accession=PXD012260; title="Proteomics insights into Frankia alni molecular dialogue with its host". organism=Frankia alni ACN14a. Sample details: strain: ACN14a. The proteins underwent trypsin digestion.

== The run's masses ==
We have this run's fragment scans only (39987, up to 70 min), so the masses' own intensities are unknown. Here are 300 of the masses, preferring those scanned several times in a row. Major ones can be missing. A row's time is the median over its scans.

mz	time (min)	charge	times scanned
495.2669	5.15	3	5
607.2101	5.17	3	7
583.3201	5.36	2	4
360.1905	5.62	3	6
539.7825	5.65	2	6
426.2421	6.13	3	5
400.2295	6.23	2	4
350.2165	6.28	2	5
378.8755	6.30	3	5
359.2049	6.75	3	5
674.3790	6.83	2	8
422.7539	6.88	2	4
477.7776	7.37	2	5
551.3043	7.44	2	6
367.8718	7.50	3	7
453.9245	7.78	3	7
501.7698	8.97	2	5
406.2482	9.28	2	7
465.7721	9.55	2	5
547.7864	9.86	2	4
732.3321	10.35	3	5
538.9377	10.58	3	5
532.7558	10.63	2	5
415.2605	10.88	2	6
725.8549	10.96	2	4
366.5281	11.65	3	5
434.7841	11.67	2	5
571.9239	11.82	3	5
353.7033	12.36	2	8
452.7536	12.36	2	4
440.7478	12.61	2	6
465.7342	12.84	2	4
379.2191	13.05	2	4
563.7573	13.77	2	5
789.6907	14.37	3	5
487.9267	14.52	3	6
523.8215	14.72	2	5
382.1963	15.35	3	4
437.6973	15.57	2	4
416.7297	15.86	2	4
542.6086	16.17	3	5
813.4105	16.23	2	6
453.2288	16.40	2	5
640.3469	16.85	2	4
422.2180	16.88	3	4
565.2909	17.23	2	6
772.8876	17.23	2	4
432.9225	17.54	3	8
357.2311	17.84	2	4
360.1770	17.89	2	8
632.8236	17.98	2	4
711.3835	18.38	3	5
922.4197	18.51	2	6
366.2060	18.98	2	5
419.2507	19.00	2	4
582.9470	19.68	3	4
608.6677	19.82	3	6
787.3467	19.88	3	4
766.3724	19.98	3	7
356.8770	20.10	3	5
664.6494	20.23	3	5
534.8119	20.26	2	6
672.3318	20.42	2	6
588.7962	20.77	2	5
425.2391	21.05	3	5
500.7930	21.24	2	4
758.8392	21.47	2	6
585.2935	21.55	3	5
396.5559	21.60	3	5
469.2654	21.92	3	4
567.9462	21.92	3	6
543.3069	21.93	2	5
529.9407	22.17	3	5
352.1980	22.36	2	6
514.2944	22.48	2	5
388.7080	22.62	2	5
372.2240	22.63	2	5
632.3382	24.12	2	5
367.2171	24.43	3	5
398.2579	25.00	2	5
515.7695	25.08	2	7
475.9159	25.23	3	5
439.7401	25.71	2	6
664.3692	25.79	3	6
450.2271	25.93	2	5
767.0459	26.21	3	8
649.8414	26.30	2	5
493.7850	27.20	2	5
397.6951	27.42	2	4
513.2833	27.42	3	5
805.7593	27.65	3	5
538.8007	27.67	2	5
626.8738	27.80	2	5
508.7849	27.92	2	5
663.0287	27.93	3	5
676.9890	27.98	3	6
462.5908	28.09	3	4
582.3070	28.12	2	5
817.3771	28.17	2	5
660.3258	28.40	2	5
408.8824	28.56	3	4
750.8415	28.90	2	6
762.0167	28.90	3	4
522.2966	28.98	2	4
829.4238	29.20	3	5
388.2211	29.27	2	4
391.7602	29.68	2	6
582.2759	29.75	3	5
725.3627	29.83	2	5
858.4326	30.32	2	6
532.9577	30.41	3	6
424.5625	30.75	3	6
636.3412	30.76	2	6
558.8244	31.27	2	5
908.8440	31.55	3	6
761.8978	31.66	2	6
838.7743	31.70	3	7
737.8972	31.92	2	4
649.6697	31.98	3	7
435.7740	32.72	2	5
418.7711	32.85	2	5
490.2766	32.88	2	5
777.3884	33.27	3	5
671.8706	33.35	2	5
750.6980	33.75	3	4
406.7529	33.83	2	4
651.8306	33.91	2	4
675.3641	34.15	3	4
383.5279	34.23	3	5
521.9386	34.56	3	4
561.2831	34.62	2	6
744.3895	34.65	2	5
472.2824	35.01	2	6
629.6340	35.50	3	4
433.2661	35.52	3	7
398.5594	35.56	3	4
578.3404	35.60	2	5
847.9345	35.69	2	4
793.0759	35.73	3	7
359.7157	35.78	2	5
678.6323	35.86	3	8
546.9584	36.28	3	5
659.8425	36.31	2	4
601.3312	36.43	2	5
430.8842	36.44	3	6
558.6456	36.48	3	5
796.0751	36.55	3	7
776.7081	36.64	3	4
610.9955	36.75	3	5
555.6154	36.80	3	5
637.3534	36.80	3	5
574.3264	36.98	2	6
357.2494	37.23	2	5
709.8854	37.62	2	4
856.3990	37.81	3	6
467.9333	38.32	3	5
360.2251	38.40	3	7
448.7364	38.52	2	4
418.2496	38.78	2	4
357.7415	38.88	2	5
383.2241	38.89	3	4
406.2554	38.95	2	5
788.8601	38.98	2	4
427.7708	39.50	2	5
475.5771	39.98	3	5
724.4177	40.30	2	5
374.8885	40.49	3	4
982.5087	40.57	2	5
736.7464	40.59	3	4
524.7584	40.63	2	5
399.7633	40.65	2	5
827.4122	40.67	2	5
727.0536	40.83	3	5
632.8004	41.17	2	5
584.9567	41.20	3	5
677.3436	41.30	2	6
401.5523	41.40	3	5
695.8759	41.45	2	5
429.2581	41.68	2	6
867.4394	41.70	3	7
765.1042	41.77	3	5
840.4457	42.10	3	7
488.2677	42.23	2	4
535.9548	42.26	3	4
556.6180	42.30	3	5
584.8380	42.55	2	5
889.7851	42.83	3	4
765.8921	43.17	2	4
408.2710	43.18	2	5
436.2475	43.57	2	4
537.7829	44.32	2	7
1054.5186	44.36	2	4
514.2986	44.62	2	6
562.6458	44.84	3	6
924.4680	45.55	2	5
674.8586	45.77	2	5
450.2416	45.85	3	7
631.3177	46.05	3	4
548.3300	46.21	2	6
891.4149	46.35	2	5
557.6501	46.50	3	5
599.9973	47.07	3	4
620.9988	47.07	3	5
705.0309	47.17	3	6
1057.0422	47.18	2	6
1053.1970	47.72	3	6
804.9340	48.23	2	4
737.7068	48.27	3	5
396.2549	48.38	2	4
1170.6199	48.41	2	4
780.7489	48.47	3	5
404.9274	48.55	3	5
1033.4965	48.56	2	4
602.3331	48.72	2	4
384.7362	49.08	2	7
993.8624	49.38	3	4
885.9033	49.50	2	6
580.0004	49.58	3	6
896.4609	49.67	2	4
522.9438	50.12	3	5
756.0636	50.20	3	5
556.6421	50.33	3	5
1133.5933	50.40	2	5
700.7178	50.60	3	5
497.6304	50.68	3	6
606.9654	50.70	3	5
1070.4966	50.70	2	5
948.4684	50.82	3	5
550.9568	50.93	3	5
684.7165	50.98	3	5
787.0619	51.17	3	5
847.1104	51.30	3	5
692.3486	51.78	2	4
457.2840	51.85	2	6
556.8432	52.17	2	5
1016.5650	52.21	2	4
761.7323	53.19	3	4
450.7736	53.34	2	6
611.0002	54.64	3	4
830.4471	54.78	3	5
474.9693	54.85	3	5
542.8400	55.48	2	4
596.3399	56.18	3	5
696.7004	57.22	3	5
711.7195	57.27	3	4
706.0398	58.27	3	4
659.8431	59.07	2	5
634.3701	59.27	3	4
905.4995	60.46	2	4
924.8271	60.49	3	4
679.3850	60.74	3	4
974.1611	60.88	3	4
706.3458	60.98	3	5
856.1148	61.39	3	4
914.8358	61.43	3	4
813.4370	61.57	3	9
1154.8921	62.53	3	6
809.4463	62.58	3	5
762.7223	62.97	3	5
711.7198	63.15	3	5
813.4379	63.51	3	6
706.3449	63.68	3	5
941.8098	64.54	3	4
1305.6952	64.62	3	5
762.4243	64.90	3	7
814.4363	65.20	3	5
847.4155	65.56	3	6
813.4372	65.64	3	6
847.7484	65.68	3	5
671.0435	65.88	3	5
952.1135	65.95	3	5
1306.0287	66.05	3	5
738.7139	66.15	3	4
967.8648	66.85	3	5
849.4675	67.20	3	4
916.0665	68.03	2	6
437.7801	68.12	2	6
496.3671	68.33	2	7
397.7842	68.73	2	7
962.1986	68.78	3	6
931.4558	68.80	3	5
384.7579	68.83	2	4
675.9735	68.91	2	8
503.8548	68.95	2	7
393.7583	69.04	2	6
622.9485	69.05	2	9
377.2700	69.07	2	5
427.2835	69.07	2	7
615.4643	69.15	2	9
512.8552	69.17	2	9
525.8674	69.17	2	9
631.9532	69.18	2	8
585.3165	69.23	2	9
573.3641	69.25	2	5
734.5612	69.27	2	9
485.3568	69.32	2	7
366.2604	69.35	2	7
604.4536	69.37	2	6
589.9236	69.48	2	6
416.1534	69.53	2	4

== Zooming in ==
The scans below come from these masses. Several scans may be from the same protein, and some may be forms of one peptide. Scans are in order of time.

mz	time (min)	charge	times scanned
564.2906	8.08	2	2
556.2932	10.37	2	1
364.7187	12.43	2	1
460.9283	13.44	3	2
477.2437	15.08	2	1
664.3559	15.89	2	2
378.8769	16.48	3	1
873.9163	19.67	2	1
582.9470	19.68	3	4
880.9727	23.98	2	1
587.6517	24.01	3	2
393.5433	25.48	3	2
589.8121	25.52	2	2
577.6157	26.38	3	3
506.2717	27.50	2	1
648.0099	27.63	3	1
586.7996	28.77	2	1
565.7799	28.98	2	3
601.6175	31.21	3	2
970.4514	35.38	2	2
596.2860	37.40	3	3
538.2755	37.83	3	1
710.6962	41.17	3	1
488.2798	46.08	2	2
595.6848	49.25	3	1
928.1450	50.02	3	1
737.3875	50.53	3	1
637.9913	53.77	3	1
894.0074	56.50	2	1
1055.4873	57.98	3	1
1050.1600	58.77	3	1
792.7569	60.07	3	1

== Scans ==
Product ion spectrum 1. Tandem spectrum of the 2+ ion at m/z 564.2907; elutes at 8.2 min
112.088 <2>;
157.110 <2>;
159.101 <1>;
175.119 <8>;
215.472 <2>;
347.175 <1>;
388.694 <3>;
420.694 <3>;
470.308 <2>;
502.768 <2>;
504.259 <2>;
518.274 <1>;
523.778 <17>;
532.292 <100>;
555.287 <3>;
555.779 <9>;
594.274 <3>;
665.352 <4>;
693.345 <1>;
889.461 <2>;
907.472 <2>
Candidates:
1. RGNHEVM[Oxidation]IR 99%
From: Aconitate hydratase A (acnA, Q0RP21)
Fragment ions: 112.088 (imm(R-NH3)) | 157.110 (y1-H2O) | 175.119 (y1) | 347.175 (b6++) | 420.694 (b7++) | 470.308 (y4-CH4SO) | 532.292 (parent-CH4SO++) | 555.287 (parent-H2O++) | 555.779 (parent-NH3++) | 594.274 (b5) | 665.352 (a6) | 693.345 (b6) | 889.461 (b8-CH4SO) | 907.472 (y8-CH4SO)

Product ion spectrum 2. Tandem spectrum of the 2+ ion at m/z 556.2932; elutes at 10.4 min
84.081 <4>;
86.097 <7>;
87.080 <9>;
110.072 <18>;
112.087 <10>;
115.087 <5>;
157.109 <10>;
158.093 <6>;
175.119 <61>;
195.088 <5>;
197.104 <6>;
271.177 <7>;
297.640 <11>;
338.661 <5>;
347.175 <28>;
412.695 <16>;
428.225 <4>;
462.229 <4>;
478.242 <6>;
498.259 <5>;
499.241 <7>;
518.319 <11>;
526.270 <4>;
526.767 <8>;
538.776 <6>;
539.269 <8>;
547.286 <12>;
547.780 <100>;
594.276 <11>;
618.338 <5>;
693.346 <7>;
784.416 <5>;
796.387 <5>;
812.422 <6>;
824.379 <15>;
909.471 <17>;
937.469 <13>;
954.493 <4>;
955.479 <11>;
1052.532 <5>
Against scan 1, this peptide measures about 16.00 Da lighter. Recurring here: that scan's b5, b6, b6++ and y1. Moved by the same mass, divided by the ion's charge: scan 1's b7++ to 412.695.
Candidates:
1. RGNHEVMIR 99%
From: Aconitate hydratase A (acnA, Q0RP21)
Fragment ions: 86.097 (imm(L/I)) | 110.072 (imm(H)) | 112.087 (imm(R-NH3)) | 157.109 (y1-H2O) | 158.093 (y1-NH3) | 175.119 (y1) | 197.104 (b2-NH3) | 271.177 (y2-NH3) | 297.640 (b5++) | 338.661 (b6-NH3++) | 347.175 (b6++) | 412.695 (b7++) | 478.242 (y8++) | 518.319 (y4) | 547.286 (parent-H2O++) | 547.780 (parent-NH3++) | 594.276 (b5) | 693.346 (b6) | 784.416 (y6) | 796.387 (a7) | 824.379 (b7) | 909.471 (a8) | 937.469 (b8) | 955.479 (y8)

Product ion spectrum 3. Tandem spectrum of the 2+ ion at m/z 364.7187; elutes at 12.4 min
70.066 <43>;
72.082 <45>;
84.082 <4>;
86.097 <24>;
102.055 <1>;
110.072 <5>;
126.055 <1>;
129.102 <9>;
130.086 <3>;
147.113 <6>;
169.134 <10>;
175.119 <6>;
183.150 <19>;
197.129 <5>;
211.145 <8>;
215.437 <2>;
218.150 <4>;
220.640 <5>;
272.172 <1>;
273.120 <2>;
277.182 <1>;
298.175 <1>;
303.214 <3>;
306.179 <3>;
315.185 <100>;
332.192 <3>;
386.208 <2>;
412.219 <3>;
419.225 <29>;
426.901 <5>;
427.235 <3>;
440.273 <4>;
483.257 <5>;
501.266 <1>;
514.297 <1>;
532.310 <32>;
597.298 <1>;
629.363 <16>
Candidates:
1. VPLSNAK 99%
From: Aconitate hydratase A (acnA, Q0RP21)
Fragment ions: 70.066 (imm(P)) | 72.082 (imm(V)) | 84.082 (imm(K-NH3)) | 86.097 (imm(L/I)) | 129.102 (y1-H2O) | 130.086 (y1-NH3) | 147.113 (y1) | 169.134 (a2) | 183.150 (int(PL-CO)) | 197.129 (b2) | 211.145 (int(PL)) | 218.150 (y2) | 273.120 (int(SNA)) | 298.175 (int(PLS)) | 306.179 (y6-H2O++) | 315.185 (y6++) | 332.192 (y3) | 412.219 (int(PLSN)) | 419.225 (y4) | 483.257 (int(PLSNA)) | 514.297 (y5-H2O) | 532.310 (y5) | 629.363 (y6)

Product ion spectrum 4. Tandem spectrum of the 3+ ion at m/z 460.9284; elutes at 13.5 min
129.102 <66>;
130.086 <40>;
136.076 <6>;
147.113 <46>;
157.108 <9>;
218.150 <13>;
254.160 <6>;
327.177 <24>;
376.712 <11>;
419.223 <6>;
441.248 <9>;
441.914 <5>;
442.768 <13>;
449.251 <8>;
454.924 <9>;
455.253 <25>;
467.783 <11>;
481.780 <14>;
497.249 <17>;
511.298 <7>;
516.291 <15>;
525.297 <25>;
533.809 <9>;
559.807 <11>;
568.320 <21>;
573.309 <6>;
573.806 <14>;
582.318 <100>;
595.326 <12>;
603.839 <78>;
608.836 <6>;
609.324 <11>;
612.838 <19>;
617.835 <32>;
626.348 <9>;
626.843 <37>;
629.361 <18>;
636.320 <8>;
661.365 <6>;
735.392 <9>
Against scan 3, this peptide measures about 652.34 Da heavier. The peaks in common include scan 3's y1, y2, y4 and y6.
Candidates:
1. RPQDRVPLSNAK 99%
From: Aconitate hydratase A (acnA, Q0RP21)
Fragment ions: 129.102 (y1-H2O) | 130.086 (y1-NH3) | 147.113 (y1) | 218.150 (y2) | 254.160 (b2) | 327.177 (b5++) | 376.712 (b6++) | 419.223 (y4) | 442.768 (y8++) | 454.924 (parent-H2O+++) | 455.253 (parent-NH3+++) | 481.780 (b8++) | 497.249 (b4) | 516.291 (b9-H2O++) | 525.297 (b9++) | 573.309 (b10-H2O++) | 573.806 (b10-NH3++) | 582.318 (b10++) | 603.839 (y11-H2O++) | 608.836 (b11-H2O++) | 609.324 (b11-NH3++) | 612.838 (y11++) | 617.835 (b11++) | 629.361 (y6) | 636.320 (b5-NH3) | 735.392 (b6-NH3)

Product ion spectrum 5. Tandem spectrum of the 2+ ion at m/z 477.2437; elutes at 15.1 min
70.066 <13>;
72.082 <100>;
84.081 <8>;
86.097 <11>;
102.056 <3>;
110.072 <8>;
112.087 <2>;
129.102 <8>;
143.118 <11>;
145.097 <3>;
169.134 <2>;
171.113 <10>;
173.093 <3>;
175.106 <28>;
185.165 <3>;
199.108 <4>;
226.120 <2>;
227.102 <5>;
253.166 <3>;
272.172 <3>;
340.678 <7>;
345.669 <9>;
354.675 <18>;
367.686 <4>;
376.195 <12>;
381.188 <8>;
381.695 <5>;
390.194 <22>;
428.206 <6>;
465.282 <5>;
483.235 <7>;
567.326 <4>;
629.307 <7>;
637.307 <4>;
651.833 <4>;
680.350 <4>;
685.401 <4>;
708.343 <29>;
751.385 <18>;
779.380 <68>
Candidates:
1. GGPRDPGAAVG 90%
From: Hydrolase (FRAAL6021, Q0RD29)
Fragment ions: 70.066 (imm(P)) | 72.082 (imm(V)) | 112.087 (imm(R-NH3)) | 143.118 (int(AV-CO)) | 171.113 (int(AV)) | 175.106 (y2) | 226.120 (int(PGA)) | 345.669 (b8-H2O++) | 354.675 (b8++) | 381.188 (b9-H2O++) | 390.194 (b9++) | 483.235 (b5) | 637.307 (b7) | 680.350 (a8) | 708.343 (b8) | 751.385 (a9) | 779.380 (b9)

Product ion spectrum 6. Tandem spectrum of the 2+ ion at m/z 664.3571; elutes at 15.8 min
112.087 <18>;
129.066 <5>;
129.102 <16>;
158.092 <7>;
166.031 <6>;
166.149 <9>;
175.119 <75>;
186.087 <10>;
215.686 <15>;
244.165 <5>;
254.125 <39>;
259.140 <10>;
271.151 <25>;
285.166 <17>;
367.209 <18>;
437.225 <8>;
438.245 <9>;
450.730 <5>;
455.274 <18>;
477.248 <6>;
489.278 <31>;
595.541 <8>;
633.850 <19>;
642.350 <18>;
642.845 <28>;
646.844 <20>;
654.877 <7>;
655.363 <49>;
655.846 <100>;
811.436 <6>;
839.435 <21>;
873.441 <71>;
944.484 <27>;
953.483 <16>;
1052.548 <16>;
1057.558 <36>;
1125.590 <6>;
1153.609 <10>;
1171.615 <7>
Candidates:
1. NRLAPGTEGGVTR 99%
From: Aconitate hydratase A (acnA, Q0RP21)
Fragment ions: 112.087 (imm(R-NH3)) | 158.092 (y1-NH3) | 175.119 (y1) | 254.125 (b2-NH3) | 259.140 (y2-NH3) | 271.151 (b2) | 367.209 (b3-NH3) | 437.225 (y9++) | 438.245 (b4-NH3) | 455.274 (b4) | 477.248 (b10++) | 489.278 (y5) | 655.363 (parent-H2O++) | 655.846 (parent-NH3++) | 839.435 (b8) | 873.441 (y9) | 944.484 (y10) | 953.483 (b10) | 1052.548 (b11) | 1057.558 (y11) | 1153.609 (b12)

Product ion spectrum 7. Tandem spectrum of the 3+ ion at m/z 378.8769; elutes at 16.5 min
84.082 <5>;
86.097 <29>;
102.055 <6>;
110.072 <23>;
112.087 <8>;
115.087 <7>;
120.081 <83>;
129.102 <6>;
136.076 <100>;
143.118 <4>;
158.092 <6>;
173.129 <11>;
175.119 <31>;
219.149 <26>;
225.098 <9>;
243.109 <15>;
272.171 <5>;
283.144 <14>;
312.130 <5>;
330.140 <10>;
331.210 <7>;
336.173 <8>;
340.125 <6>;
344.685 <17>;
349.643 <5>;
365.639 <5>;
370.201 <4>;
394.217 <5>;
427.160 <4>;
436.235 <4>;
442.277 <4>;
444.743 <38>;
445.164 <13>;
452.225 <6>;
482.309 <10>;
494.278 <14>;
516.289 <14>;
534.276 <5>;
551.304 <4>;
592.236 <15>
Candidates:
1. FVTVHGYRR 99%
From: Hydrolase (FRAAL6021, Q0RD29)
Fragment ions: 110.072 (imm(H)) | 112.087 (imm(R-NH3)) | 120.081 (imm(F)) | 136.076 (imm(Y)) | 158.092 (y1-NH3) | 175.119 (y1) | 219.149 (a2) | 336.173 (y5-NH3++) | 344.685 (y5++) | 394.217 (y6++) | 444.743 (y7++) | 494.278 (y3) | 534.276 (y4-NH3) | 551.304 (y4)

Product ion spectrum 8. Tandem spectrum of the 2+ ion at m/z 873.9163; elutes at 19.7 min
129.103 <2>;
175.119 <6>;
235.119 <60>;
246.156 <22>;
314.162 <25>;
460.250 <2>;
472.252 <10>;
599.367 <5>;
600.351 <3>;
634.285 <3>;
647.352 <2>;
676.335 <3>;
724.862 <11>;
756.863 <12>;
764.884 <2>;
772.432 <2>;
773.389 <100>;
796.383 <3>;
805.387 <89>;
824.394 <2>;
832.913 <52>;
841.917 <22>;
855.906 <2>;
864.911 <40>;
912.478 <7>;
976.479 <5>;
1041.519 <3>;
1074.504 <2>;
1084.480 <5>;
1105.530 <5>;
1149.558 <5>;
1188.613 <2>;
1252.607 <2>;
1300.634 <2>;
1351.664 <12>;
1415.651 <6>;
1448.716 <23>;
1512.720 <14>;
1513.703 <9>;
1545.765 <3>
Candidates:
1. HPPYFEGM[Oxidation]ATKPEAR 99%
From: Aconitate hydratase A (acnA, Q0RP21)
Fragment ions: 175.119 (y1) | 235.119 (b2) | 246.156 (y2) | 314.162 (b3-H2O) | 472.252 (y4) | 600.351 (y5) | 634.285 (int(PPYFE)) | 724.862 (y13-CH4SO++) | 756.863 (y13++) | 772.432 (y7) | 773.389 (y14-CH4SO++) | 796.383 (y14-H2O++) | 805.387 (y14++) | 841.917 (parent-CH4SO++) | 864.911 (parent-H2O++) | 976.479 (y9) | 1105.530 (y10) | 1252.607 (y11) | 1351.664 (y12-CH4SO) | 1415.651 (y12) | 1448.716 (y13-CH4SO) | 1512.720 (y13) | 1545.765 (y14-CH4SO)

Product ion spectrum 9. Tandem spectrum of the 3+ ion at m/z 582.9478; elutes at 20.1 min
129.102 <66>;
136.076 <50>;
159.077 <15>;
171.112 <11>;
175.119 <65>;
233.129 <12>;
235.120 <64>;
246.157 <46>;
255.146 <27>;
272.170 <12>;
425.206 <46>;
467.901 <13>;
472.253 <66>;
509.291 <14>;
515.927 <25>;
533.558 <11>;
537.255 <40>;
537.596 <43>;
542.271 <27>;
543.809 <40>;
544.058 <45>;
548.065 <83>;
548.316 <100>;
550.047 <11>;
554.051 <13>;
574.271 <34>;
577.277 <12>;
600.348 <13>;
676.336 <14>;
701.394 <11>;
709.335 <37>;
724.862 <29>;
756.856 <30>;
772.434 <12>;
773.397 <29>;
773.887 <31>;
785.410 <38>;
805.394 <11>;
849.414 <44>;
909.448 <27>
The same neutral mass as scan 8, at another charge and at about the same time. The peaks in common include scan 8's b2, y1, y2, y4, y5, y7, y13++ and y14++.
Candidates:
1. HPPYFEGM[Oxidation]ATKPEAR 99%
From: Aconitate hydratase A (acnA, Q0RP21)
Fragment ions: 136.076 (imm(Y)) | 175.119 (y1) | 235.120 (b2) | 246.157 (y2) | 472.253 (y4) | 577.277 (parent-NH3+++) | 600.348 (y5) | 701.394 (y6) | 724.862 (y13-CH4SO++) | 756.856 (y13++) | 772.434 (y7) | 805.394 (y14++)

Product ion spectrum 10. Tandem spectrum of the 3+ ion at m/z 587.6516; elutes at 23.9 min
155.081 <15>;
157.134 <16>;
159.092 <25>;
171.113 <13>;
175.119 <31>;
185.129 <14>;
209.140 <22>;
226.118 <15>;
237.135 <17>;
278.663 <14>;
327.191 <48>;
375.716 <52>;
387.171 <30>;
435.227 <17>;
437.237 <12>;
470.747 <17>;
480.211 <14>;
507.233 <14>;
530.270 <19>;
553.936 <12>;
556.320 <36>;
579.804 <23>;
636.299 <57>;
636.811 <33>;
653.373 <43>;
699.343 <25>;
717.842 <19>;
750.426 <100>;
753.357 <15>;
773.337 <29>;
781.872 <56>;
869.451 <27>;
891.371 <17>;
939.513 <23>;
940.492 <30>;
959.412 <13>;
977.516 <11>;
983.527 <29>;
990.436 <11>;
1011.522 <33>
Candidates:
1. TTRPAGDLGAAPPPAAAAR 90%
From: Hydrolase (FRAAL6021, Q0RD29)
Fragment ions: 171.113 (int(LG)) | 175.119 (y1) | 226.118 (int(PAG)) | 278.663 (y6++) | 327.191 (y7++) | 375.716 (y8++) | 435.227 (b9++) | 470.747 (b10++) | 556.320 (y6) | 653.373 (y7) | 699.343 (b7) | 750.426 (y8) | 869.451 (b9) | 940.492 (b10) | 983.527 (a11) | 1011.522 (b11)

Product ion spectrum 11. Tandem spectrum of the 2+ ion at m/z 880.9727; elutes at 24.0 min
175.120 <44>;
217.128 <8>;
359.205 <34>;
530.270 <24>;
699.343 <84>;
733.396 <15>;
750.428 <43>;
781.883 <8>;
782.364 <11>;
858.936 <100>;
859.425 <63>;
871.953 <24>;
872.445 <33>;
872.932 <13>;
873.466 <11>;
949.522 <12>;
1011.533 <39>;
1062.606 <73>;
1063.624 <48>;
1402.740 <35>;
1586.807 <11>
The same neutral mass as scan 10, at another charge and at about the same time. The peaks in common include scan 10's b7, b11, y1 and y8.
Candidates:
1. TTRPAGDLGAAPPPAAAAR 90%
From: Hydrolase (FRAAL6021, Q0RD29)
Fragment ions: 175.120 (y1) | 359.205 (b3) | 699.343 (b7) | 733.396 (y8-NH3) | 750.428 (y8) | 871.953 (parent-H2O++) | 872.445 (parent-NH3++) | 949.522 (y11) | 1011.533 (b11) | 1062.606 (y12) | 1402.740 (y16) | 1586.807 (b18)

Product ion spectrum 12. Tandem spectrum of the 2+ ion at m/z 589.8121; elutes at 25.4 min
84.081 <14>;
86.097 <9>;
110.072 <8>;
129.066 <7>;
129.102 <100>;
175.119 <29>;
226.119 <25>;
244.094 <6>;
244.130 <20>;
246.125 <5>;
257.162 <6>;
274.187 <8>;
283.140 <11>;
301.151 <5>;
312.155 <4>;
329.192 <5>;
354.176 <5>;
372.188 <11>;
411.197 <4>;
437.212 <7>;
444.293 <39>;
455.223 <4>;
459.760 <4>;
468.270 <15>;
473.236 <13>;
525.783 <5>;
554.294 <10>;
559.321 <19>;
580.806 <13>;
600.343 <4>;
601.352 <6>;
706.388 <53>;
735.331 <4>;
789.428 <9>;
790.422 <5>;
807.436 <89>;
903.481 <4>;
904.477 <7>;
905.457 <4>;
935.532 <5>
Candidates:
1. AGDKTFDAVVR 99%
From: Aconitate hydratase A (acnA, Q0RP21)
Fragment ions: 84.081 (imm(K-NH3)) | 129.066 (b2) | 175.119 (y1) | 244.094 (b3) | 244.130 (int(DK)) | 257.162 (y2-NH3) | 274.187 (y2) | 301.151 (int(GDK)) | 354.176 (b4-H2O) | 372.188 (b4) | 444.293 (y4) | 455.223 (b5-H2O) | 459.760 (y8-NH3++) | 468.270 (y8++) | 473.236 (b5) | 525.783 (y9++) | 554.294 (y10++) | 559.321 (y5) | 580.806 (parent-H2O++) | 706.388 (y6) | 735.331 (b7) | 789.428 (y7-H2O) | 807.436 (y7) | 935.532 (y8)

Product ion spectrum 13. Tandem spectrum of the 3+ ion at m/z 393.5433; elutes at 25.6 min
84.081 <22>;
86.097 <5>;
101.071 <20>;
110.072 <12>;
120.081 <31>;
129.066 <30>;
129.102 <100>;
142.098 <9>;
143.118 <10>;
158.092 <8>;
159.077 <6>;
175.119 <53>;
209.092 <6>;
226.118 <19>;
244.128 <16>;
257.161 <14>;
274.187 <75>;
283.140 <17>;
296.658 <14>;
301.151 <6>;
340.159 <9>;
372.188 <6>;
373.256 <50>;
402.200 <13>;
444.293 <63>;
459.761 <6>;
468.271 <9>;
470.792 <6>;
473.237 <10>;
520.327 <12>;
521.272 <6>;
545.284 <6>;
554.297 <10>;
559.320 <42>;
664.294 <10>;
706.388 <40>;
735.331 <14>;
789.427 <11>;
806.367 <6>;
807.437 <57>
Same neutral mass as scan 12, in a different charge state and at about the same time. Shared peaks include that scan's y1, y2, y4, y5, y6, y7, y8++ and y10++.
Candidates:
1. AGDKTFDAVVR 99%
From: Aconitate hydratase A (acnA, Q0RP21)
Fragment ions: 84.081 (imm(K-NH3)) | 101.071 (a2) | 120.081 (imm(F)) | 129.066 (b2) | 158.092 (y1-NH3) | 175.119 (y1) | 244.128 (int(DK)) | 257.161 (y2-NH3) | 274.187 (y2) | 301.151 (int(GDK)) | 372.188 (b4) | 373.256 (y3) | 402.200 (int(GDKT)) | 444.293 (y4) | 459.761 (y8-NH3++) | 468.271 (y8++) | 473.237 (b5) | 545.284 (y10-H2O++) | 554.297 (y10++) | 559.320 (y5) | 706.388 (y6) | 735.331 (b7) | 789.427 (y7-H2O) | 806.367 (b8) | 807.437 (y7)

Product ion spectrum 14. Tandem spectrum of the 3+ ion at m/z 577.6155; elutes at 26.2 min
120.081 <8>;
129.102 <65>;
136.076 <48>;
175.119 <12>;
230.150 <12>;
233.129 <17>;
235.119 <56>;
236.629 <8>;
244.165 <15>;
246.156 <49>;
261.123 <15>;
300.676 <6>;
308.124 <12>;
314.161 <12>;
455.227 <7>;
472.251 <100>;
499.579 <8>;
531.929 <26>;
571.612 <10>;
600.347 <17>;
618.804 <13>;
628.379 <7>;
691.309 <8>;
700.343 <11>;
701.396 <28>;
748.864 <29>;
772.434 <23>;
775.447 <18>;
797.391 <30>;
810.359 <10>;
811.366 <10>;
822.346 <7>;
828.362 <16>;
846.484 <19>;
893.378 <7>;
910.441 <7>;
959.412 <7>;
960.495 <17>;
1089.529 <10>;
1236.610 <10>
Relative to scan 8, this peptide measures about 15.99 Da lighter. Shared peaks include scan 8's b2, y1, y2, y4, y5 and y7. Shifted by that mass, divided by the ion's charge: scan 8's y9 to 960.495, y10 to 1089.529, y11 to 1236.610, y13++ to 748.864, y14++ to 797.391.
Candidates:
1. HPPYFEGMATKPEAR 99%
From: Aconitate hydratase A (acnA, Q0RP21)
Fragment ions: 120.081 (imm(F)) | 136.076 (imm(Y)) | 175.119 (y1) | 230.150 (int(TK)) | 233.129 (int(PY-CO)) | 235.119 (b2) | 236.629 (y4++) | 246.156 (y2) | 261.123 (int(PY)) | 300.676 (y5++) | 314.161 (b3-H2O) | 455.227 (y4-NH3) | 472.251 (y4) | 499.579 (y13+++) | 531.929 (y14+++) | 571.612 (parent-H2O+++) | 600.347 (y5) | 618.804 (y11++) | 691.309 (int(PPYFEG)) | 700.343 (y12++) | 701.396 (y6) | 748.864 (y13++) | 772.434 (y7) | 797.391 (y14++) | 810.359 (b7-H2O) | 811.366 (b7-H2O isotope) | 828.362 (b7) | 959.412 (b8) | 960.495 (y9) | 1089.529 (y10) | 1236.610 (y11)

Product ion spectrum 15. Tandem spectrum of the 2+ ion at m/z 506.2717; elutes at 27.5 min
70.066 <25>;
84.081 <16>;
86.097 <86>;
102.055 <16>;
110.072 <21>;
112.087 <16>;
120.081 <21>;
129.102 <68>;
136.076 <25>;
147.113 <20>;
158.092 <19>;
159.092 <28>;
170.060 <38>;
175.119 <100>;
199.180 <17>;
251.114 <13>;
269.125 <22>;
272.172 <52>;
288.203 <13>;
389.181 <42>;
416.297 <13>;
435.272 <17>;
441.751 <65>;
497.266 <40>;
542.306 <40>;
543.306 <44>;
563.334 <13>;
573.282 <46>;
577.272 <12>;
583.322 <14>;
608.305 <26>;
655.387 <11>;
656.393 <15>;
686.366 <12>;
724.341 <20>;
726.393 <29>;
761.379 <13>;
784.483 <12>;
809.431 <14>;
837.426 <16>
Candidates:
1. ERYQFLR 99%
From: Aconitate hydratase A (acnA, Q0RP21)
Fragment ions: 86.097 (imm(L/I)) | 102.055 (a1) | 112.087 (imm(R-NH3)) | 120.081 (imm(F)) | 136.076 (imm(Y)) | 158.092 (y1-NH3) | 175.119 (y1) | 269.125 (b2-NH3) | 288.203 (y2) | 435.272 (y3) | 441.751 (y6++) | 497.266 (parent-H2O++) | 563.334 (y4) | 577.272 (b4) | 724.341 (b5) | 726.393 (y5) | 809.431 (a6) | 837.426 (b6)
Probably co-isolated: RMVADLADDDLRK, 3+, precursor 506.60. Ions: 147.113 (y1) | 416.297 (y3) | 573.282 (b5) | 686.366 (b6) | 761.379 (y6)

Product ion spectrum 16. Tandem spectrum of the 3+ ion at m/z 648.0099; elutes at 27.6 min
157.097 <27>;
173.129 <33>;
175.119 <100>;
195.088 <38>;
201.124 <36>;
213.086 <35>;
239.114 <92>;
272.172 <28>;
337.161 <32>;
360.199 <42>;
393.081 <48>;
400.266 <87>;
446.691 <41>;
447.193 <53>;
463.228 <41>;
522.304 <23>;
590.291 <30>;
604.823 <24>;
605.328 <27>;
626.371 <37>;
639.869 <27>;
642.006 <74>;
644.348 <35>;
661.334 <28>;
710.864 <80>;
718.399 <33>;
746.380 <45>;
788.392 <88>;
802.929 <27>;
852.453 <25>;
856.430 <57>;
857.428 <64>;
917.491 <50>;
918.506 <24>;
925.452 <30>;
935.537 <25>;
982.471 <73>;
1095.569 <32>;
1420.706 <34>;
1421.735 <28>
Candidates:
1. HTVIAPDLLGHGESDKPR 99%
From: Hydrolase (FRAAL6021, Q0RD29)
Fragment ions: 173.129 (int(TV-CO)) | 175.119 (y1) | 195.088 (int(GH)) | 201.124 (int(TV)) | 213.086 (int(PD)) | 239.114 (b2) | 272.172 (y2) | 400.266 (y3) | 463.228 (y8++) | 522.304 (b5) | 604.823 (y11++) | 605.328 (y11++ isotope) | 642.006 (parent-H2O+++) | 710.864 (y13++) | 746.380 (y14++) | 788.392 (y7) | 802.929 (y15++) | 852.453 (y16++) | 925.452 (y8) | 982.471 (y9) | 1420.706 (y13)

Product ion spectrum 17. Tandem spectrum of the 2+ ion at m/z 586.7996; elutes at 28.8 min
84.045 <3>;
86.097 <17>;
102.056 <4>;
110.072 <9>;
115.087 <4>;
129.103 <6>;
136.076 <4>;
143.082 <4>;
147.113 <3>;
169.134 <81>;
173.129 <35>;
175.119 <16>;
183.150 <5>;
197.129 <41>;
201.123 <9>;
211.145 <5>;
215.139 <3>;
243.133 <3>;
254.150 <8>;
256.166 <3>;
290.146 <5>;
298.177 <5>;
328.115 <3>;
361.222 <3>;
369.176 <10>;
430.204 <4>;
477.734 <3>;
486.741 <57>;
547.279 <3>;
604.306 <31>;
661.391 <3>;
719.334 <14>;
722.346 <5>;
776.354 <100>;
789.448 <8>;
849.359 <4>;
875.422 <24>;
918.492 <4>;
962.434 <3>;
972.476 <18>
Candidates:
1. SLPVGDGGEVSR 99%
From: Aconitate hydratase A (acnA, Q0RP21)
Fragment ions: 84.045 (imm(E-H2O)) | 86.097 (imm(L/I)) | 102.056 (imm(E)) | 169.134 (int(PV-CO)) | 173.129 (a2) | 175.119 (y1) | 183.150 (int(LP-CO)) | 197.129 (int(PV)) | 201.123 (b2) | 211.145 (int(LP)) | 254.150 (int(PVG)) | 298.177 (b3) | 361.222 (y3) | 369.176 (int(PVGD)) | 477.734 (y10-H2O++) | 486.741 (y10++) | 547.279 (y5) | 604.306 (y6) | 719.334 (y7) | 776.354 (y8) | 875.422 (y9) | 972.476 (y10)
Probably co-isolated: AALEGAGASVTVK, 2+, precursor 587.33. Ions: 143.082 (b2) | 147.113 (y1) | 256.166 (b3) | 661.391 (y7) | 789.448 (y9) | 918.492 (y10)

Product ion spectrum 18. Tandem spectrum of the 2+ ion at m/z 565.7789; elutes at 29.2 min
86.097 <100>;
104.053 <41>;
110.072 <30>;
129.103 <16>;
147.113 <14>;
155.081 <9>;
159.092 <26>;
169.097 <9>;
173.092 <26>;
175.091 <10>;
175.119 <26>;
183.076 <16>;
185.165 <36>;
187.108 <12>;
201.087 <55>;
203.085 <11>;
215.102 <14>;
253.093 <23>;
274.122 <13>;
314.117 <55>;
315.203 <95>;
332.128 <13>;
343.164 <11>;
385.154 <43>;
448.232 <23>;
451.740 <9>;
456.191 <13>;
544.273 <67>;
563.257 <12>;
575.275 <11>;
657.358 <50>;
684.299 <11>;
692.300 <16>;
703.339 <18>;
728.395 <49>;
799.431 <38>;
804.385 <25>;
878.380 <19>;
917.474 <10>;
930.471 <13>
Candidates:
1. EAMAALGGDPAK 99%
From: Aconitate hydratase A (acnA, Q0RP21)
Fragment ions: 86.097 (imm(L/I)) | 104.053 (imm(M)) | 129.103 (y1-H2O) | 147.113 (y1) | 169.097 (int(PA)) | 173.092 (a2) | 175.091 (int(AM-CO)) | 183.076 (b2-H2O) | 201.087 (b2) | 203.085 (int(AM)) | 274.122 (int(AMA)) | 314.117 (b3-H2O) | 315.203 (y3) | 332.128 (b3) | 343.164 (int(LGGD)) | 385.154 (b4-H2O) | 456.191 (b5-H2O) | 544.273 (y6) | 657.358 (y7) | 728.395 (y8) | 799.431 (y9) | 930.471 (y10)
Probably co-isolated: IVDHNTHWEDWSR, 3+, precursor 565.59. Ions: 175.119 (y1) | 448.232 (y3) | 563.257 (y4) | 692.300 (y5) | 878.380 (y6)

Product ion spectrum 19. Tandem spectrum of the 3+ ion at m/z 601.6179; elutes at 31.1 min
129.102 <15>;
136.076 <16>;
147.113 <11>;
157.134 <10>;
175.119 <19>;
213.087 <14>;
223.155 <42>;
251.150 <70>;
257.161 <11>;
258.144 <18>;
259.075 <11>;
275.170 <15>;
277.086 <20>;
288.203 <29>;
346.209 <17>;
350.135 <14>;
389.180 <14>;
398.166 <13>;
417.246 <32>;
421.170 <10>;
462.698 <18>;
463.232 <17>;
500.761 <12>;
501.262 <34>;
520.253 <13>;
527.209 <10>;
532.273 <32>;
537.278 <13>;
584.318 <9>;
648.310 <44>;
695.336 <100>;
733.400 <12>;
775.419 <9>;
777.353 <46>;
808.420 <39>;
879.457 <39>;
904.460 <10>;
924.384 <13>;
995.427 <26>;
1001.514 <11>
Candidates:
1. HLPDGQEM[Oxidation]AIYDAAQK 99%
From: Aconitate hydratase A (acnA, Q0RP21)
Fragment ions: 129.102 (y1-H2O) | 136.076 (imm(Y)) | 147.113 (y1) | 213.087 (int(PD)) | 223.155 (a2) | 251.150 (b2) | 257.161 (y2-H2O) | 258.144 (y2-NH3) | 259.075 (int(EM[Oxidation]-H2O)) | 275.170 (y2) | 277.086 (int(EM[Oxidation])) | 346.209 (y3) | 350.135 (int(YDA)) | 389.180 (b7++) | 398.166 (int(PDGQ)) | 417.246 (y4) | 421.170 (int(YDAA)) | 462.698 (b8++) | 463.232 (b4) | 520.253 (b5) | 527.209 (int(PDGQE)) | 532.273 (y5) | 648.310 (b6) | 695.336 (y6) | 777.353 (b7) | 808.420 (y7) | 879.457 (y8) | 924.384 (b8) | 995.427 (b9)

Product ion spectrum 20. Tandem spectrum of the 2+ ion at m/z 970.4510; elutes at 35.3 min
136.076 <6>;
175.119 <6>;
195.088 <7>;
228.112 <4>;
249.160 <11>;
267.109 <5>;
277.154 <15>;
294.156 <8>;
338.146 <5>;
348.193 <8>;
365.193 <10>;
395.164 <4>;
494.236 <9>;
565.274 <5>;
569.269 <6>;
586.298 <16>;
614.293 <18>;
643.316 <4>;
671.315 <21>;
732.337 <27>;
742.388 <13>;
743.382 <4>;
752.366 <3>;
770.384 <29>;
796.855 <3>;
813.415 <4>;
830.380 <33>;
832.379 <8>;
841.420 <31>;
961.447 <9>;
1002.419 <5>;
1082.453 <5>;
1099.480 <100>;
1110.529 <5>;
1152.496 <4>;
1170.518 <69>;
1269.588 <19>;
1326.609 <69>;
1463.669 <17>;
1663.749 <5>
Candidates:
1. YLAEHGVAPGDFNSYGSR 99%
From: Aconitate hydratase A (acnA, Q0RP21)
Fragment ions: 136.076 (imm(Y)) | 175.119 (y1) | 195.088 (int(HG)) | 249.160 (a2) | 267.109 (int(EH)) | 277.154 (b2) | 294.156 (int(HGV)) | 338.146 (int(AEH)) | 348.193 (b3) | 365.193 (int(HGVA)) | 395.164 (int(AEHG)) | 569.269 (y5) | 586.298 (a5) | 614.293 (b5) | 643.316 (a6) | 671.315 (b6) | 732.337 (y14++) | 742.388 (a7) | 752.366 (b7-H2O) | 770.384 (b7) | 796.855 (y15++) | 830.380 (y7) | 832.379 (y16++) | 841.420 (b8) | 961.447 (parent-H2O++) | 1002.419 (y9) | 1082.453 (y10-NH3) | 1099.480 (y10) | 1110.529 (b11) | 1170.518 (y11) | 1269.588 (y12) | 1326.609 (y13) | 1463.669 (y14) | 1663.749 (y16)

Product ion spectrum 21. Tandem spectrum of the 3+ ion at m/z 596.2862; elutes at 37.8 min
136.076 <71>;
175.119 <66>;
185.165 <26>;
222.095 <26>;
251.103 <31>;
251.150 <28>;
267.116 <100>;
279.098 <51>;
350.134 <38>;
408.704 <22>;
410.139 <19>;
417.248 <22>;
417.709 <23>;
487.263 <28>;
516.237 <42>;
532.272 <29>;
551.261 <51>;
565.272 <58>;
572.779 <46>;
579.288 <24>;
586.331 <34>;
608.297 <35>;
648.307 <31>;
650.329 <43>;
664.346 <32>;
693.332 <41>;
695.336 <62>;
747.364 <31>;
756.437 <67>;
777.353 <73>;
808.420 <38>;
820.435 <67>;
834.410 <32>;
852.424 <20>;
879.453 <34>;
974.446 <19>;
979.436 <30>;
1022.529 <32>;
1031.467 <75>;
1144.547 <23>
Against scan 19, this peptide measures about 16.00 Da lighter. Recurring here: that scan's b2, b6, b7, y4, y5, y6, y7 and y8. Moved by the same mass: that scan's b9 to 979.436.
Candidates:
1. HLPDGQEMAIYDAAQK 99%
From: Aconitate hydratase A (acnA, Q0RP21)
Fragment ions: 136.076 (imm(Y)) | 251.150 (b2) | 350.134 (int(YDA)) | 417.248 (y4) | 532.272 (y5) | 648.307 (b6) | 695.336 (y6) | 777.353 (b7) | 808.420 (y7) | 879.453 (y8) | 979.436 (b9)
Probably co-isolated: MYDYALGGSHNFAADR, 3+, precursor 596.60. Ions: 175.119 (y1) | 410.139 (b3) | 579.288 (y5) | 693.332 (y6) | 974.446 (y9) | 1031.467 (y10) | 1144.547 (y11)

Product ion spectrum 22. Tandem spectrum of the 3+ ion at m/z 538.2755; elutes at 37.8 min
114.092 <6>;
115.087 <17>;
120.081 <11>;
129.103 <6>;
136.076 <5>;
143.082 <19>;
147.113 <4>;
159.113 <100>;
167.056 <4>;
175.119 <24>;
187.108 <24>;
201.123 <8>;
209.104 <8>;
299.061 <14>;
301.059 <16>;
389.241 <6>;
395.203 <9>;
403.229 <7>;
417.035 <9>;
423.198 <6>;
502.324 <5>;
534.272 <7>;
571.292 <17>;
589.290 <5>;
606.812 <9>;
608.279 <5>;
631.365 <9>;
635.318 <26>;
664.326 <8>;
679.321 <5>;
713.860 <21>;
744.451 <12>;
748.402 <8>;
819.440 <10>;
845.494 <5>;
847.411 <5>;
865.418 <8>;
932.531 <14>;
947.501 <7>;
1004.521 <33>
Candidates:
1. SVVDAHGQAITMLDR 99%
From: Hydrolase (FRAAL6021, Q0RD29)
Fragment ions: 159.113 (a2) | 175.119 (y1) | 187.108 (b2) | 209.104 (int(AH)) | 403.229 (y3) | 423.198 (int(VDAH)) | 534.272 (y4) | 571.292 (y10++) | 606.812 (y11++) | 635.318 (y5) | 664.326 (y12++) | 713.860 (y13++) | 748.402 (y6) | 819.440 (y7) | 847.411 (b9-H2O) | 865.418 (b9) | 947.501 (y8) | 1004.521 (y9)
Probably co-isolated: AASTLEIIEK, 2+, precursor 537.80. Ions: 143.082 (b2) | 147.113 (y1) | 389.241 (y3) | 502.324 (y4) | 631.365 (y5) | 744.451 (y6) | 845.494 (y7) | 932.531 (y8)

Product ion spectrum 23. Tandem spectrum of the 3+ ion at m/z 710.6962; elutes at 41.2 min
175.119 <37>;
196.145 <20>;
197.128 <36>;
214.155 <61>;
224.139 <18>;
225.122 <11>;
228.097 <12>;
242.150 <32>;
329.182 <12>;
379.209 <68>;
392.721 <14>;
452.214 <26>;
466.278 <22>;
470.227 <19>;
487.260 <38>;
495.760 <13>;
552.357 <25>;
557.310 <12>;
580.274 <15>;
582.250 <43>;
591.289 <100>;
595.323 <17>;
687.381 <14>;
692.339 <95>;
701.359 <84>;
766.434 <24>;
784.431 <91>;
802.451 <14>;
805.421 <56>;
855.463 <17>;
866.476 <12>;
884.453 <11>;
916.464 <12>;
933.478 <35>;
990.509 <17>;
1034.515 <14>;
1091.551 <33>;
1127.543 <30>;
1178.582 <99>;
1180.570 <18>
Candidates: no peptide assigned
Some peaks fit a peptide that may have been co-isolated: QLSGTQLTPDGFR, 2+, precursor 710.36. Ions: 175.119 (y1) | 242.150 (b2) | 329.182 (b3) | 379.209 (y3) | 591.289 (y5) | 692.339 (y6) | 805.421 (y7) | 933.478 (y8) | 1091.551 (y10) | 1178.582 (y11)

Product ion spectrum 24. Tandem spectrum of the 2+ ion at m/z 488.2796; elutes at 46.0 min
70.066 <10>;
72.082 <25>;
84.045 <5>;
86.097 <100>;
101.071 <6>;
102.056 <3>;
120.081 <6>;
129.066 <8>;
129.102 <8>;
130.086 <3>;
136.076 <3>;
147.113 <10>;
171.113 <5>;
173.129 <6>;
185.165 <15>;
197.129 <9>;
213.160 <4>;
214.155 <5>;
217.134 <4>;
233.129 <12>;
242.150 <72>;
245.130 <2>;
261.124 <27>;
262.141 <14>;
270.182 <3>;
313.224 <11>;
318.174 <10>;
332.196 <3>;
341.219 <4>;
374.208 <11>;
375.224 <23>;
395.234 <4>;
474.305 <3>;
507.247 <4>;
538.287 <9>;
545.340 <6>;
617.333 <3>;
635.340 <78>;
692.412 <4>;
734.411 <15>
Candidates:
1. AGLVPYLDK 99%
From: Aconitate hydratase A (acnA, Q0RP21)
Fragment ions: 70.066 (imm(P)) | 72.082 (imm(V)) | 86.097 (imm(L/I)) | 101.071 (a2) | 129.066 (b2) | 129.102 (y1-H2O) | 130.086 (y1-NH3) | 136.076 (imm(Y)) | 147.113 (y1) | 171.113 (int(GL)) | 185.165 (int(LV-CO)) | 197.129 (int(VP)) | 213.160 (int(LV)) | 214.155 (a3) | 233.129 (int(PY-CO)) | 242.150 (b3) | 261.124 (int(PY)) | 262.141 (y2) | 270.182 (int(GLV)) | 313.224 (a4) | 318.174 (y5++) | 341.219 (b4) | 374.208 (int(PYL)) | 375.224 (y3) | 538.287 (y4) | 617.333 (y5-H2O) | 635.340 (y5) | 734.411 (y6)

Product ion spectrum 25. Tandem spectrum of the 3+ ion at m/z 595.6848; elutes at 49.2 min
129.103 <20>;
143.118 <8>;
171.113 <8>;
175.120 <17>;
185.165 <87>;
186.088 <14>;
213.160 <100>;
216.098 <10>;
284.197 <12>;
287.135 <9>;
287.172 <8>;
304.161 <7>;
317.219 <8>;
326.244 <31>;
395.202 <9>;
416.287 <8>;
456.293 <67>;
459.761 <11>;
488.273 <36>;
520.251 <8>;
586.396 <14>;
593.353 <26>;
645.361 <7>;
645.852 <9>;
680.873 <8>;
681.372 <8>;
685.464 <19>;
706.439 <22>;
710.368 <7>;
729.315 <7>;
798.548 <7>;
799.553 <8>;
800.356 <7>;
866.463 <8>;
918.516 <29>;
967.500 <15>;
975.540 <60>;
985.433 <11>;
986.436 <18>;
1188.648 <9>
Candidates:
1. LVLVATGGVGPDLHPALR 99%
From: Hydrolase (FRAAL6021, Q0RD29)
Fragment ions: 143.118 (int(VA-CO)) | 171.113 (int(VA)) | 175.120 (y1) | 185.165 (a2) | 213.160 (b2) | 216.098 (int(TGG)) | 284.197 (int(LVA)) | 287.135 (int(ATGG)) | 326.244 (b3) | 456.293 (y4) | 459.761 (y8++) | 488.273 (y9++) | 593.353 (y5) | 680.873 (y14++) | 681.372 (y14++ isotope) | 706.439 (y6) | 918.516 (y8) | 975.540 (y9) | 1188.648 (y12)

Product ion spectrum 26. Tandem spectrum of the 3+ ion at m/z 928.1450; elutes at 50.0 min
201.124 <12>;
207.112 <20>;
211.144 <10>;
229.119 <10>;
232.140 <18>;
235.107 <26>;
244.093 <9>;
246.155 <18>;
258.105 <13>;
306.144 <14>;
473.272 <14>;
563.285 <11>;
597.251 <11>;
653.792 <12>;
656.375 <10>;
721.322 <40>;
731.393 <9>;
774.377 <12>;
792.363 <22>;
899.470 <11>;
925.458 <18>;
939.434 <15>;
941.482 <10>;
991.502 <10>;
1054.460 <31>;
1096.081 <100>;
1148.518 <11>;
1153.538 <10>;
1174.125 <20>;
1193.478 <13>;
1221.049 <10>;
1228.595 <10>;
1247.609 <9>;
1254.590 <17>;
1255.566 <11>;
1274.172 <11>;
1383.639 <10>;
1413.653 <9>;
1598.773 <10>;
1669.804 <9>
Candidates:
1. YAAEGVPLVVLAGKEYGSGSSRDWAAK isolated at M+1 90%
From: Aconitate hydratase A (acnA, Q0RP21)
Fragment ions: 201.124 (y2-NH3) | 207.112 (a2) | 235.107 (b2) | 306.144 (b3) | 941.482 (y18++) | 1096.081 (y21++) | 1174.125 (y23++) | 1274.172 (y25++) | 1413.653 (y13) | 1598.773 (y15) | 1669.804 (y16)

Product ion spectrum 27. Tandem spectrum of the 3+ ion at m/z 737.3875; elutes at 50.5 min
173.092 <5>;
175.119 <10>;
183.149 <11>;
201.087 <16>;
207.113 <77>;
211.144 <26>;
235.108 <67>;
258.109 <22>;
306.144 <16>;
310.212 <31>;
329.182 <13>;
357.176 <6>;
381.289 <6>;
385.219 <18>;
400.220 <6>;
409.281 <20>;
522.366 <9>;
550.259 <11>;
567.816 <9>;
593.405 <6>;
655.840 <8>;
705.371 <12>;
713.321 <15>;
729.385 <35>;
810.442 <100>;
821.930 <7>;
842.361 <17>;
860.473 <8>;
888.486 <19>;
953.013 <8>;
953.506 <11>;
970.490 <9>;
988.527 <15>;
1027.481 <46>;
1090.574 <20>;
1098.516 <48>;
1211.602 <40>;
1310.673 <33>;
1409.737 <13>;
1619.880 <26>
Candidates:
1. YAAEGVPLVVLAGKEYGSGSSR 99%
From: Aconitate hydratase A (acnA, Q0RP21)
Fragment ions: 173.092 (int(AE-CO)) | 175.119 (y1) | 183.149 (int(PL-CO)) | 201.087 (int(AE)) | 207.113 (a2) | 211.144 (int(PL)) | 235.108 (b2) | 258.109 (int(AEG)) | 306.144 (b3) | 310.212 (int(VPL)) | 357.176 (int(AEGV)) | 409.281 (int(VPLV)) | 522.366 (int(PLVVL)) | 550.259 (y6) | 593.405 (int(PLVVLA)) | 655.840 (y13++) | 705.371 (y14++) | 713.321 (y7) | 810.442 (y16++) | 842.361 (y8) | 888.486 (y18++) | 953.013 (y19++) | 988.527 (y20++) | 1027.481 (y10) | 1098.516 (y11) | 1211.602 (y12) | 1310.673 (y13) | 1409.737 (y14) | 1619.880 (y16)

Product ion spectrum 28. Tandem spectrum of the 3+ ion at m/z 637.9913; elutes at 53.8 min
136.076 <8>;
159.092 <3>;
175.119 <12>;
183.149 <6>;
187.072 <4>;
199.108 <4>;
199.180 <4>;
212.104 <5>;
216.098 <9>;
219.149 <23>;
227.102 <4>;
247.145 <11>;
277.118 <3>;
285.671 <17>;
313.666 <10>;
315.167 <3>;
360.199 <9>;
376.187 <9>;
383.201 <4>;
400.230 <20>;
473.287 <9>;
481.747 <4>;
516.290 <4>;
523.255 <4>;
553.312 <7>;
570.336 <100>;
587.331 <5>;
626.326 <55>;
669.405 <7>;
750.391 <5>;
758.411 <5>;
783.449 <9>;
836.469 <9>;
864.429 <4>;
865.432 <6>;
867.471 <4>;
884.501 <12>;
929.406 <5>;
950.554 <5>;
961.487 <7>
Candidates:
1. FVEFYGEGVTNVPLANR 99%
From: Aconitate hydratase A (acnA, Q0RP21)
Fragment ions: 136.076 (imm(Y)) | 175.119 (y1) | 187.072 (int(GE)) | 216.098 (int(TN)) | 219.149 (a2) | 247.145 (b2) | 277.118 (int(EF)) | 285.671 (y5++) | 315.167 (int(VTN)) | 360.199 (y3) | 376.187 (b3) | 473.287 (y4) | 523.255 (b4) | 553.312 (y5-NH3) | 570.336 (y5) | 669.405 (y6) | 783.449 (y7) | 867.471 (y8-NH3) | 884.501 (y8) | 929.406 (b8)
Probably co-isolated: KGIGFYLGLPNYANNLR, 3+, precursor 637.35. Ions: 516.290 (y4) | 750.391 (y6) | 836.469 (b8) | 864.429 (y7) | 961.487 (y8)

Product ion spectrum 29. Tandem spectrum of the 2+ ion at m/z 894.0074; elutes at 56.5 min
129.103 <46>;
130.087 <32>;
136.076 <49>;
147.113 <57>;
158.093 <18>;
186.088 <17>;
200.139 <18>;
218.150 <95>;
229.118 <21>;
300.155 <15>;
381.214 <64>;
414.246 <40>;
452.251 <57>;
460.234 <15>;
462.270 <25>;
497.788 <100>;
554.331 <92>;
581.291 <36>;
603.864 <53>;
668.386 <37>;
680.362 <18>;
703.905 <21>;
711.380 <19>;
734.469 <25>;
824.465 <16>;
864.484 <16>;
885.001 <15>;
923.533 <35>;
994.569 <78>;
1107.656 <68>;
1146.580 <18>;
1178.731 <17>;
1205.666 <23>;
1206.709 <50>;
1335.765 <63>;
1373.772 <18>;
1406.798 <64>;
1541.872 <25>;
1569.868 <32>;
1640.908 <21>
Candidates:
1. LSGRPAELVALVEAYAK 99%
From: Aconitate hydratase A (acnA, Q0RP21)
Fragment ions: 129.103 (y1-H2O) | 130.087 (y1-NH3) | 136.076 (imm(Y)) | 147.113 (y1) | 200.139 (y2-H2O) | 218.150 (y2) | 229.118 (int(VE)) | 300.155 (int(VEA)) | 381.214 (y3) | 414.246 (b4) | 452.251 (y4) | 462.270 (b9++) | 497.788 (b10++) | 554.331 (b11++) | 581.291 (y5) | 603.864 (b12++) | 668.386 (b13++) | 680.362 (y6) | 703.905 (b14++) | 711.380 (b7) | 824.465 (b8) | 864.484 (y8) | 885.001 (parent-H2O++) | 923.533 (b9) | 994.569 (b10) | 1107.656 (b11) | 1335.765 (b13) | 1373.772 (y13) | 1406.798 (b14) | 1541.872 (a15) | 1569.868 (b15) | 1640.908 (b16)

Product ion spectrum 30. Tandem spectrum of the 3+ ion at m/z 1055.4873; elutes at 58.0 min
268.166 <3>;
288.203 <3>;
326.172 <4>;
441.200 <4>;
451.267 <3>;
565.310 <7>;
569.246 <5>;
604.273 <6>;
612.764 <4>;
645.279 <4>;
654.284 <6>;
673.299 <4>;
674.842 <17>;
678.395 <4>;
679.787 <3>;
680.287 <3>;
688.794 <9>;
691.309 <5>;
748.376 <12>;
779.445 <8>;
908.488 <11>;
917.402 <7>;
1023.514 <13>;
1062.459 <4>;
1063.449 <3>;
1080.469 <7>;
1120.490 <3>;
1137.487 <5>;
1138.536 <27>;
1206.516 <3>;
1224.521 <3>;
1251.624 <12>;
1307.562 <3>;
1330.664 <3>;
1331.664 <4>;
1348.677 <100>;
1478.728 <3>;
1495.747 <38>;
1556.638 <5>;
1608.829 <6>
Candidates:
1. ATIGNM[Oxidation]SPEYGSTC[Carbamidomethyl]AIFPIDDETLNYLR 99%
From: Aconitate hydratase A (acnA, Q0RP21)
Fragment ions: 268.166 (b3-H2O) | 288.203 (y2) | 326.172 (int(PID)) | 441.200 (int(PIDD)) | 451.267 (y3) | 565.310 (y4) | 604.273 (b6) | 673.299 (b7-H2O) | 674.842 (y11++) | 678.395 (y5) | 691.309 (b7) | 748.376 (y12++) | 779.445 (y6) | 908.488 (y7) | 917.402 (b9) | 1023.514 (y8) | 1062.459 (b10-H2O) | 1063.449 (b10-NH3) | 1080.469 (b10) | 1137.487 (b11) | 1138.536 (y9) | 1206.516 (b12-H2O) | 1224.521 (b12) | 1251.624 (y10) | 1307.562 (b13-H2O) | 1330.664 (y11-H2O) | 1331.664 (y11-H2O isotope) | 1348.677 (y11) | 1478.728 (y12-NH3) | 1495.747 (y12) | 1556.638 (b15) | 1608.829 (y13)

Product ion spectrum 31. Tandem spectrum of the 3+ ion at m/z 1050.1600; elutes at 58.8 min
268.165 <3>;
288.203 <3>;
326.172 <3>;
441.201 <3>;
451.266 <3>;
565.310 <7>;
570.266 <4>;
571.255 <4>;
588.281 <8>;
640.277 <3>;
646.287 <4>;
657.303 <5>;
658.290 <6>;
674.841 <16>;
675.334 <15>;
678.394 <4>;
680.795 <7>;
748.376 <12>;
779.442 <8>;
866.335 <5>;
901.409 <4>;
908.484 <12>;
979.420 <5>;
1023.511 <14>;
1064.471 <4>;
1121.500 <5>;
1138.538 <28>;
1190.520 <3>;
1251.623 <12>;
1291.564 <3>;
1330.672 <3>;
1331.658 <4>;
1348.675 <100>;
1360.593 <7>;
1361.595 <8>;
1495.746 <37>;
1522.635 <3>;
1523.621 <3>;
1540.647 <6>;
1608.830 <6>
Compared with scan 30, this peptide measures about 15.98 Da lighter. Recurring here: that scan's y8, y9, y10, y11, y11++, y12, y12++ and y13. Shifted by that mass: that scan's b6 to 588.281, b9 to 901.409, b10 to 1064.471, b11 to 1121.500, b15 to 1540.647.
Candidates:
1. ATIGNMSPEYGSTC[Carbamidomethyl]AIFPIDDETLNYLR 99%
From: Aconitate hydratase A (acnA, Q0RP21)
Fragment ions: 268.165 (b3-H2O) | 288.203 (y2) | 326.172 (int(PID)) | 441.201 (int(PIDD)) | 451.266 (y3) | 565.310 (y4) | 570.266 (b6-H2O) | 571.255 (b6-NH3) | 588.281 (b6) | 657.303 (b7-H2O) | 658.290 (b7-NH3) | 674.841 (y11++) | 678.394 (y5) | 748.376 (y12++) | 779.442 (y6) | 901.409 (b9) | 908.484 (y7) | 1023.511 (y8) | 1064.471 (b10) | 1121.500 (b11) | 1138.538 (y9) | 1190.520 (b12-H2O) | 1251.623 (y10) | 1291.564 (b13-H2O) | 1330.672 (y11-H2O) | 1331.658 (y11-NH3) | 1348.675 (y11) | 1495.746 (y12) | 1522.635 (b15-H2O) | 1523.621 (b15-NH3) | 1540.647 (b15) | 1608.830 (y13)

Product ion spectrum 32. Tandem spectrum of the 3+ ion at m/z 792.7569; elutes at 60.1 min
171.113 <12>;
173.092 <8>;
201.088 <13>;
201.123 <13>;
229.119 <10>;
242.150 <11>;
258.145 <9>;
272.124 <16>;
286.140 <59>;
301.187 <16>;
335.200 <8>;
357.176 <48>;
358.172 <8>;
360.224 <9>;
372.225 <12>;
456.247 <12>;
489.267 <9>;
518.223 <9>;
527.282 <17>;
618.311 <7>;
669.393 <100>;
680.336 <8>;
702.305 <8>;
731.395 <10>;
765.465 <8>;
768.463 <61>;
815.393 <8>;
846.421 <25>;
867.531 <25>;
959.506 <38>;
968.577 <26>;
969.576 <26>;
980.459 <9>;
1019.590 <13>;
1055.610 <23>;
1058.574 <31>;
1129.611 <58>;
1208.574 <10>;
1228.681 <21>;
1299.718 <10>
Candidates:
1. EAAYTTTLELDLSTVVPSLAGPK 99%
From: Aconitate hydratase A (acnA, Q0RP21)
Fragment ions: 173.092 (a2) | 201.088 (b2) | 201.123 (int(LS)) | 229.119 (int(LD)) | 242.150 (int(LAG)) | 272.124 (b3) | 301.187 (y3) | 335.200 (y7++) | 372.225 (y4) | 518.223 (b5-H2O) | 669.393 (y7) | 768.463 (y8) | 867.531 (y9) | 968.577 (y10) | 969.576 (y10 isotope) | 980.459 (b9) | 1055.610 (y11) | 1208.574 (b11)

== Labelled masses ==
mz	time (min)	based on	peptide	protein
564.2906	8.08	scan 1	RGNHEVM[Oxidation]IR	acnA
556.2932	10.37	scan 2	RGNHEVMIR	acnA
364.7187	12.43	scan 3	VPLSNAK	acnA
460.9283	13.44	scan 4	RPQDRVPLSNAK	acnA
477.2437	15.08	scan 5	GGPRDPGAAVG	Hydrolase (Q0RD29)
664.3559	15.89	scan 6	NRLAPGTEGGVTR	acnA
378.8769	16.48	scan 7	FVTVHGYRR	Hydrolase (Q0RD29)
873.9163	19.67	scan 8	HPPYFEGM[Oxidation]ATKPEAR	acnA
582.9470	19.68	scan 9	HPPYFEGM[Oxidation]ATKPEAR	acnA
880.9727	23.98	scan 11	TTRPAGDLGAAPPPAAAAR	Hydrolase (Q0RD29)
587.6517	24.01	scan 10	TTRPAGDLGAAPPPAAAAR	Hydrolase (Q0RD29)
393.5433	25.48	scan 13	AGDKTFDAVVR	acnA
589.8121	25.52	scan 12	AGDKTFDAVVR	acnA
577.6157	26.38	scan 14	HPPYFEGMATKPEAR	acnA
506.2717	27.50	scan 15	ERYQFLR	acnA
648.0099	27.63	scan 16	HTVIAPDLLGHGESDKPR	Hydrolase (Q0RD29)
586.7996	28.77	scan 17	SLPVGDGGEVSR	acnA
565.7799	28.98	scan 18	EAMAALGGDPAK	acnA
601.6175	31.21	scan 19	HLPDGQEM[Oxidation]AIYDAAQK	acnA
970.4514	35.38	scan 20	YLAEHGVAPGDFNSYGSR	acnA
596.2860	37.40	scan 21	HLPDGQEMAIYDAAQK	acnA
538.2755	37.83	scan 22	SVVDAHGQAITMLDR	Hydrolase (Q0RD29)
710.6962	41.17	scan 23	unlabelled	-
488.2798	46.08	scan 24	AGLVPYLDK	acnA
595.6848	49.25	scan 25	LVLVATGGVGPDLHPALR	Hydrolase (Q0RD29)
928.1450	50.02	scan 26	YAAEGVPLVVLAGKEYGSGSSRDWAAK isolated at M+1	acnA
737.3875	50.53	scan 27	YAAEGVPLVVLAGKEYGSGSSR	acnA
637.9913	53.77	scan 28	FVEFYGEGVTNVPLANR	acnA
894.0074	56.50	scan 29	LSGRPAELVALVEAYAK	acnA
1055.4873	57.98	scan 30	ATIGNM[Oxidation]SPEYGSTC[Carbamidomethyl]AIFPIDDETLNYLR	acnA
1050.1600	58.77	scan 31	ATIGNMSPEYGSTC[Carbamidomethyl]AIFPIDDETLNYLR	acnA
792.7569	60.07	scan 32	EAAYTTTLELDLSTVVPSLAGPK	acnA

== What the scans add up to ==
- Scans 1, 2, 3, 4, 6, 8, 9, 12, 13, 14, 15, 17, 18, 19, 20, 21, 24, 26, 27, 28, 29, 30, 31 and 32: 18 peptides of Aconitate hydratase A (acnA, Q0RP21). These scans cover residues 98-109, 148-154, 277-338, 349-383, 520-528, 659-670, 683-697, 733-759, 769-824 and 893-903 of its 927 residues.
- Scans 5, 7, 10, 11, 16, 22 and 25: 6 peptides of Hydrolase (FRAAL6021, Q0RD29). These scans cover residues 17-25, 60-77, 127-144, 210-224, 313-331 and 440-450 of its 450 residues.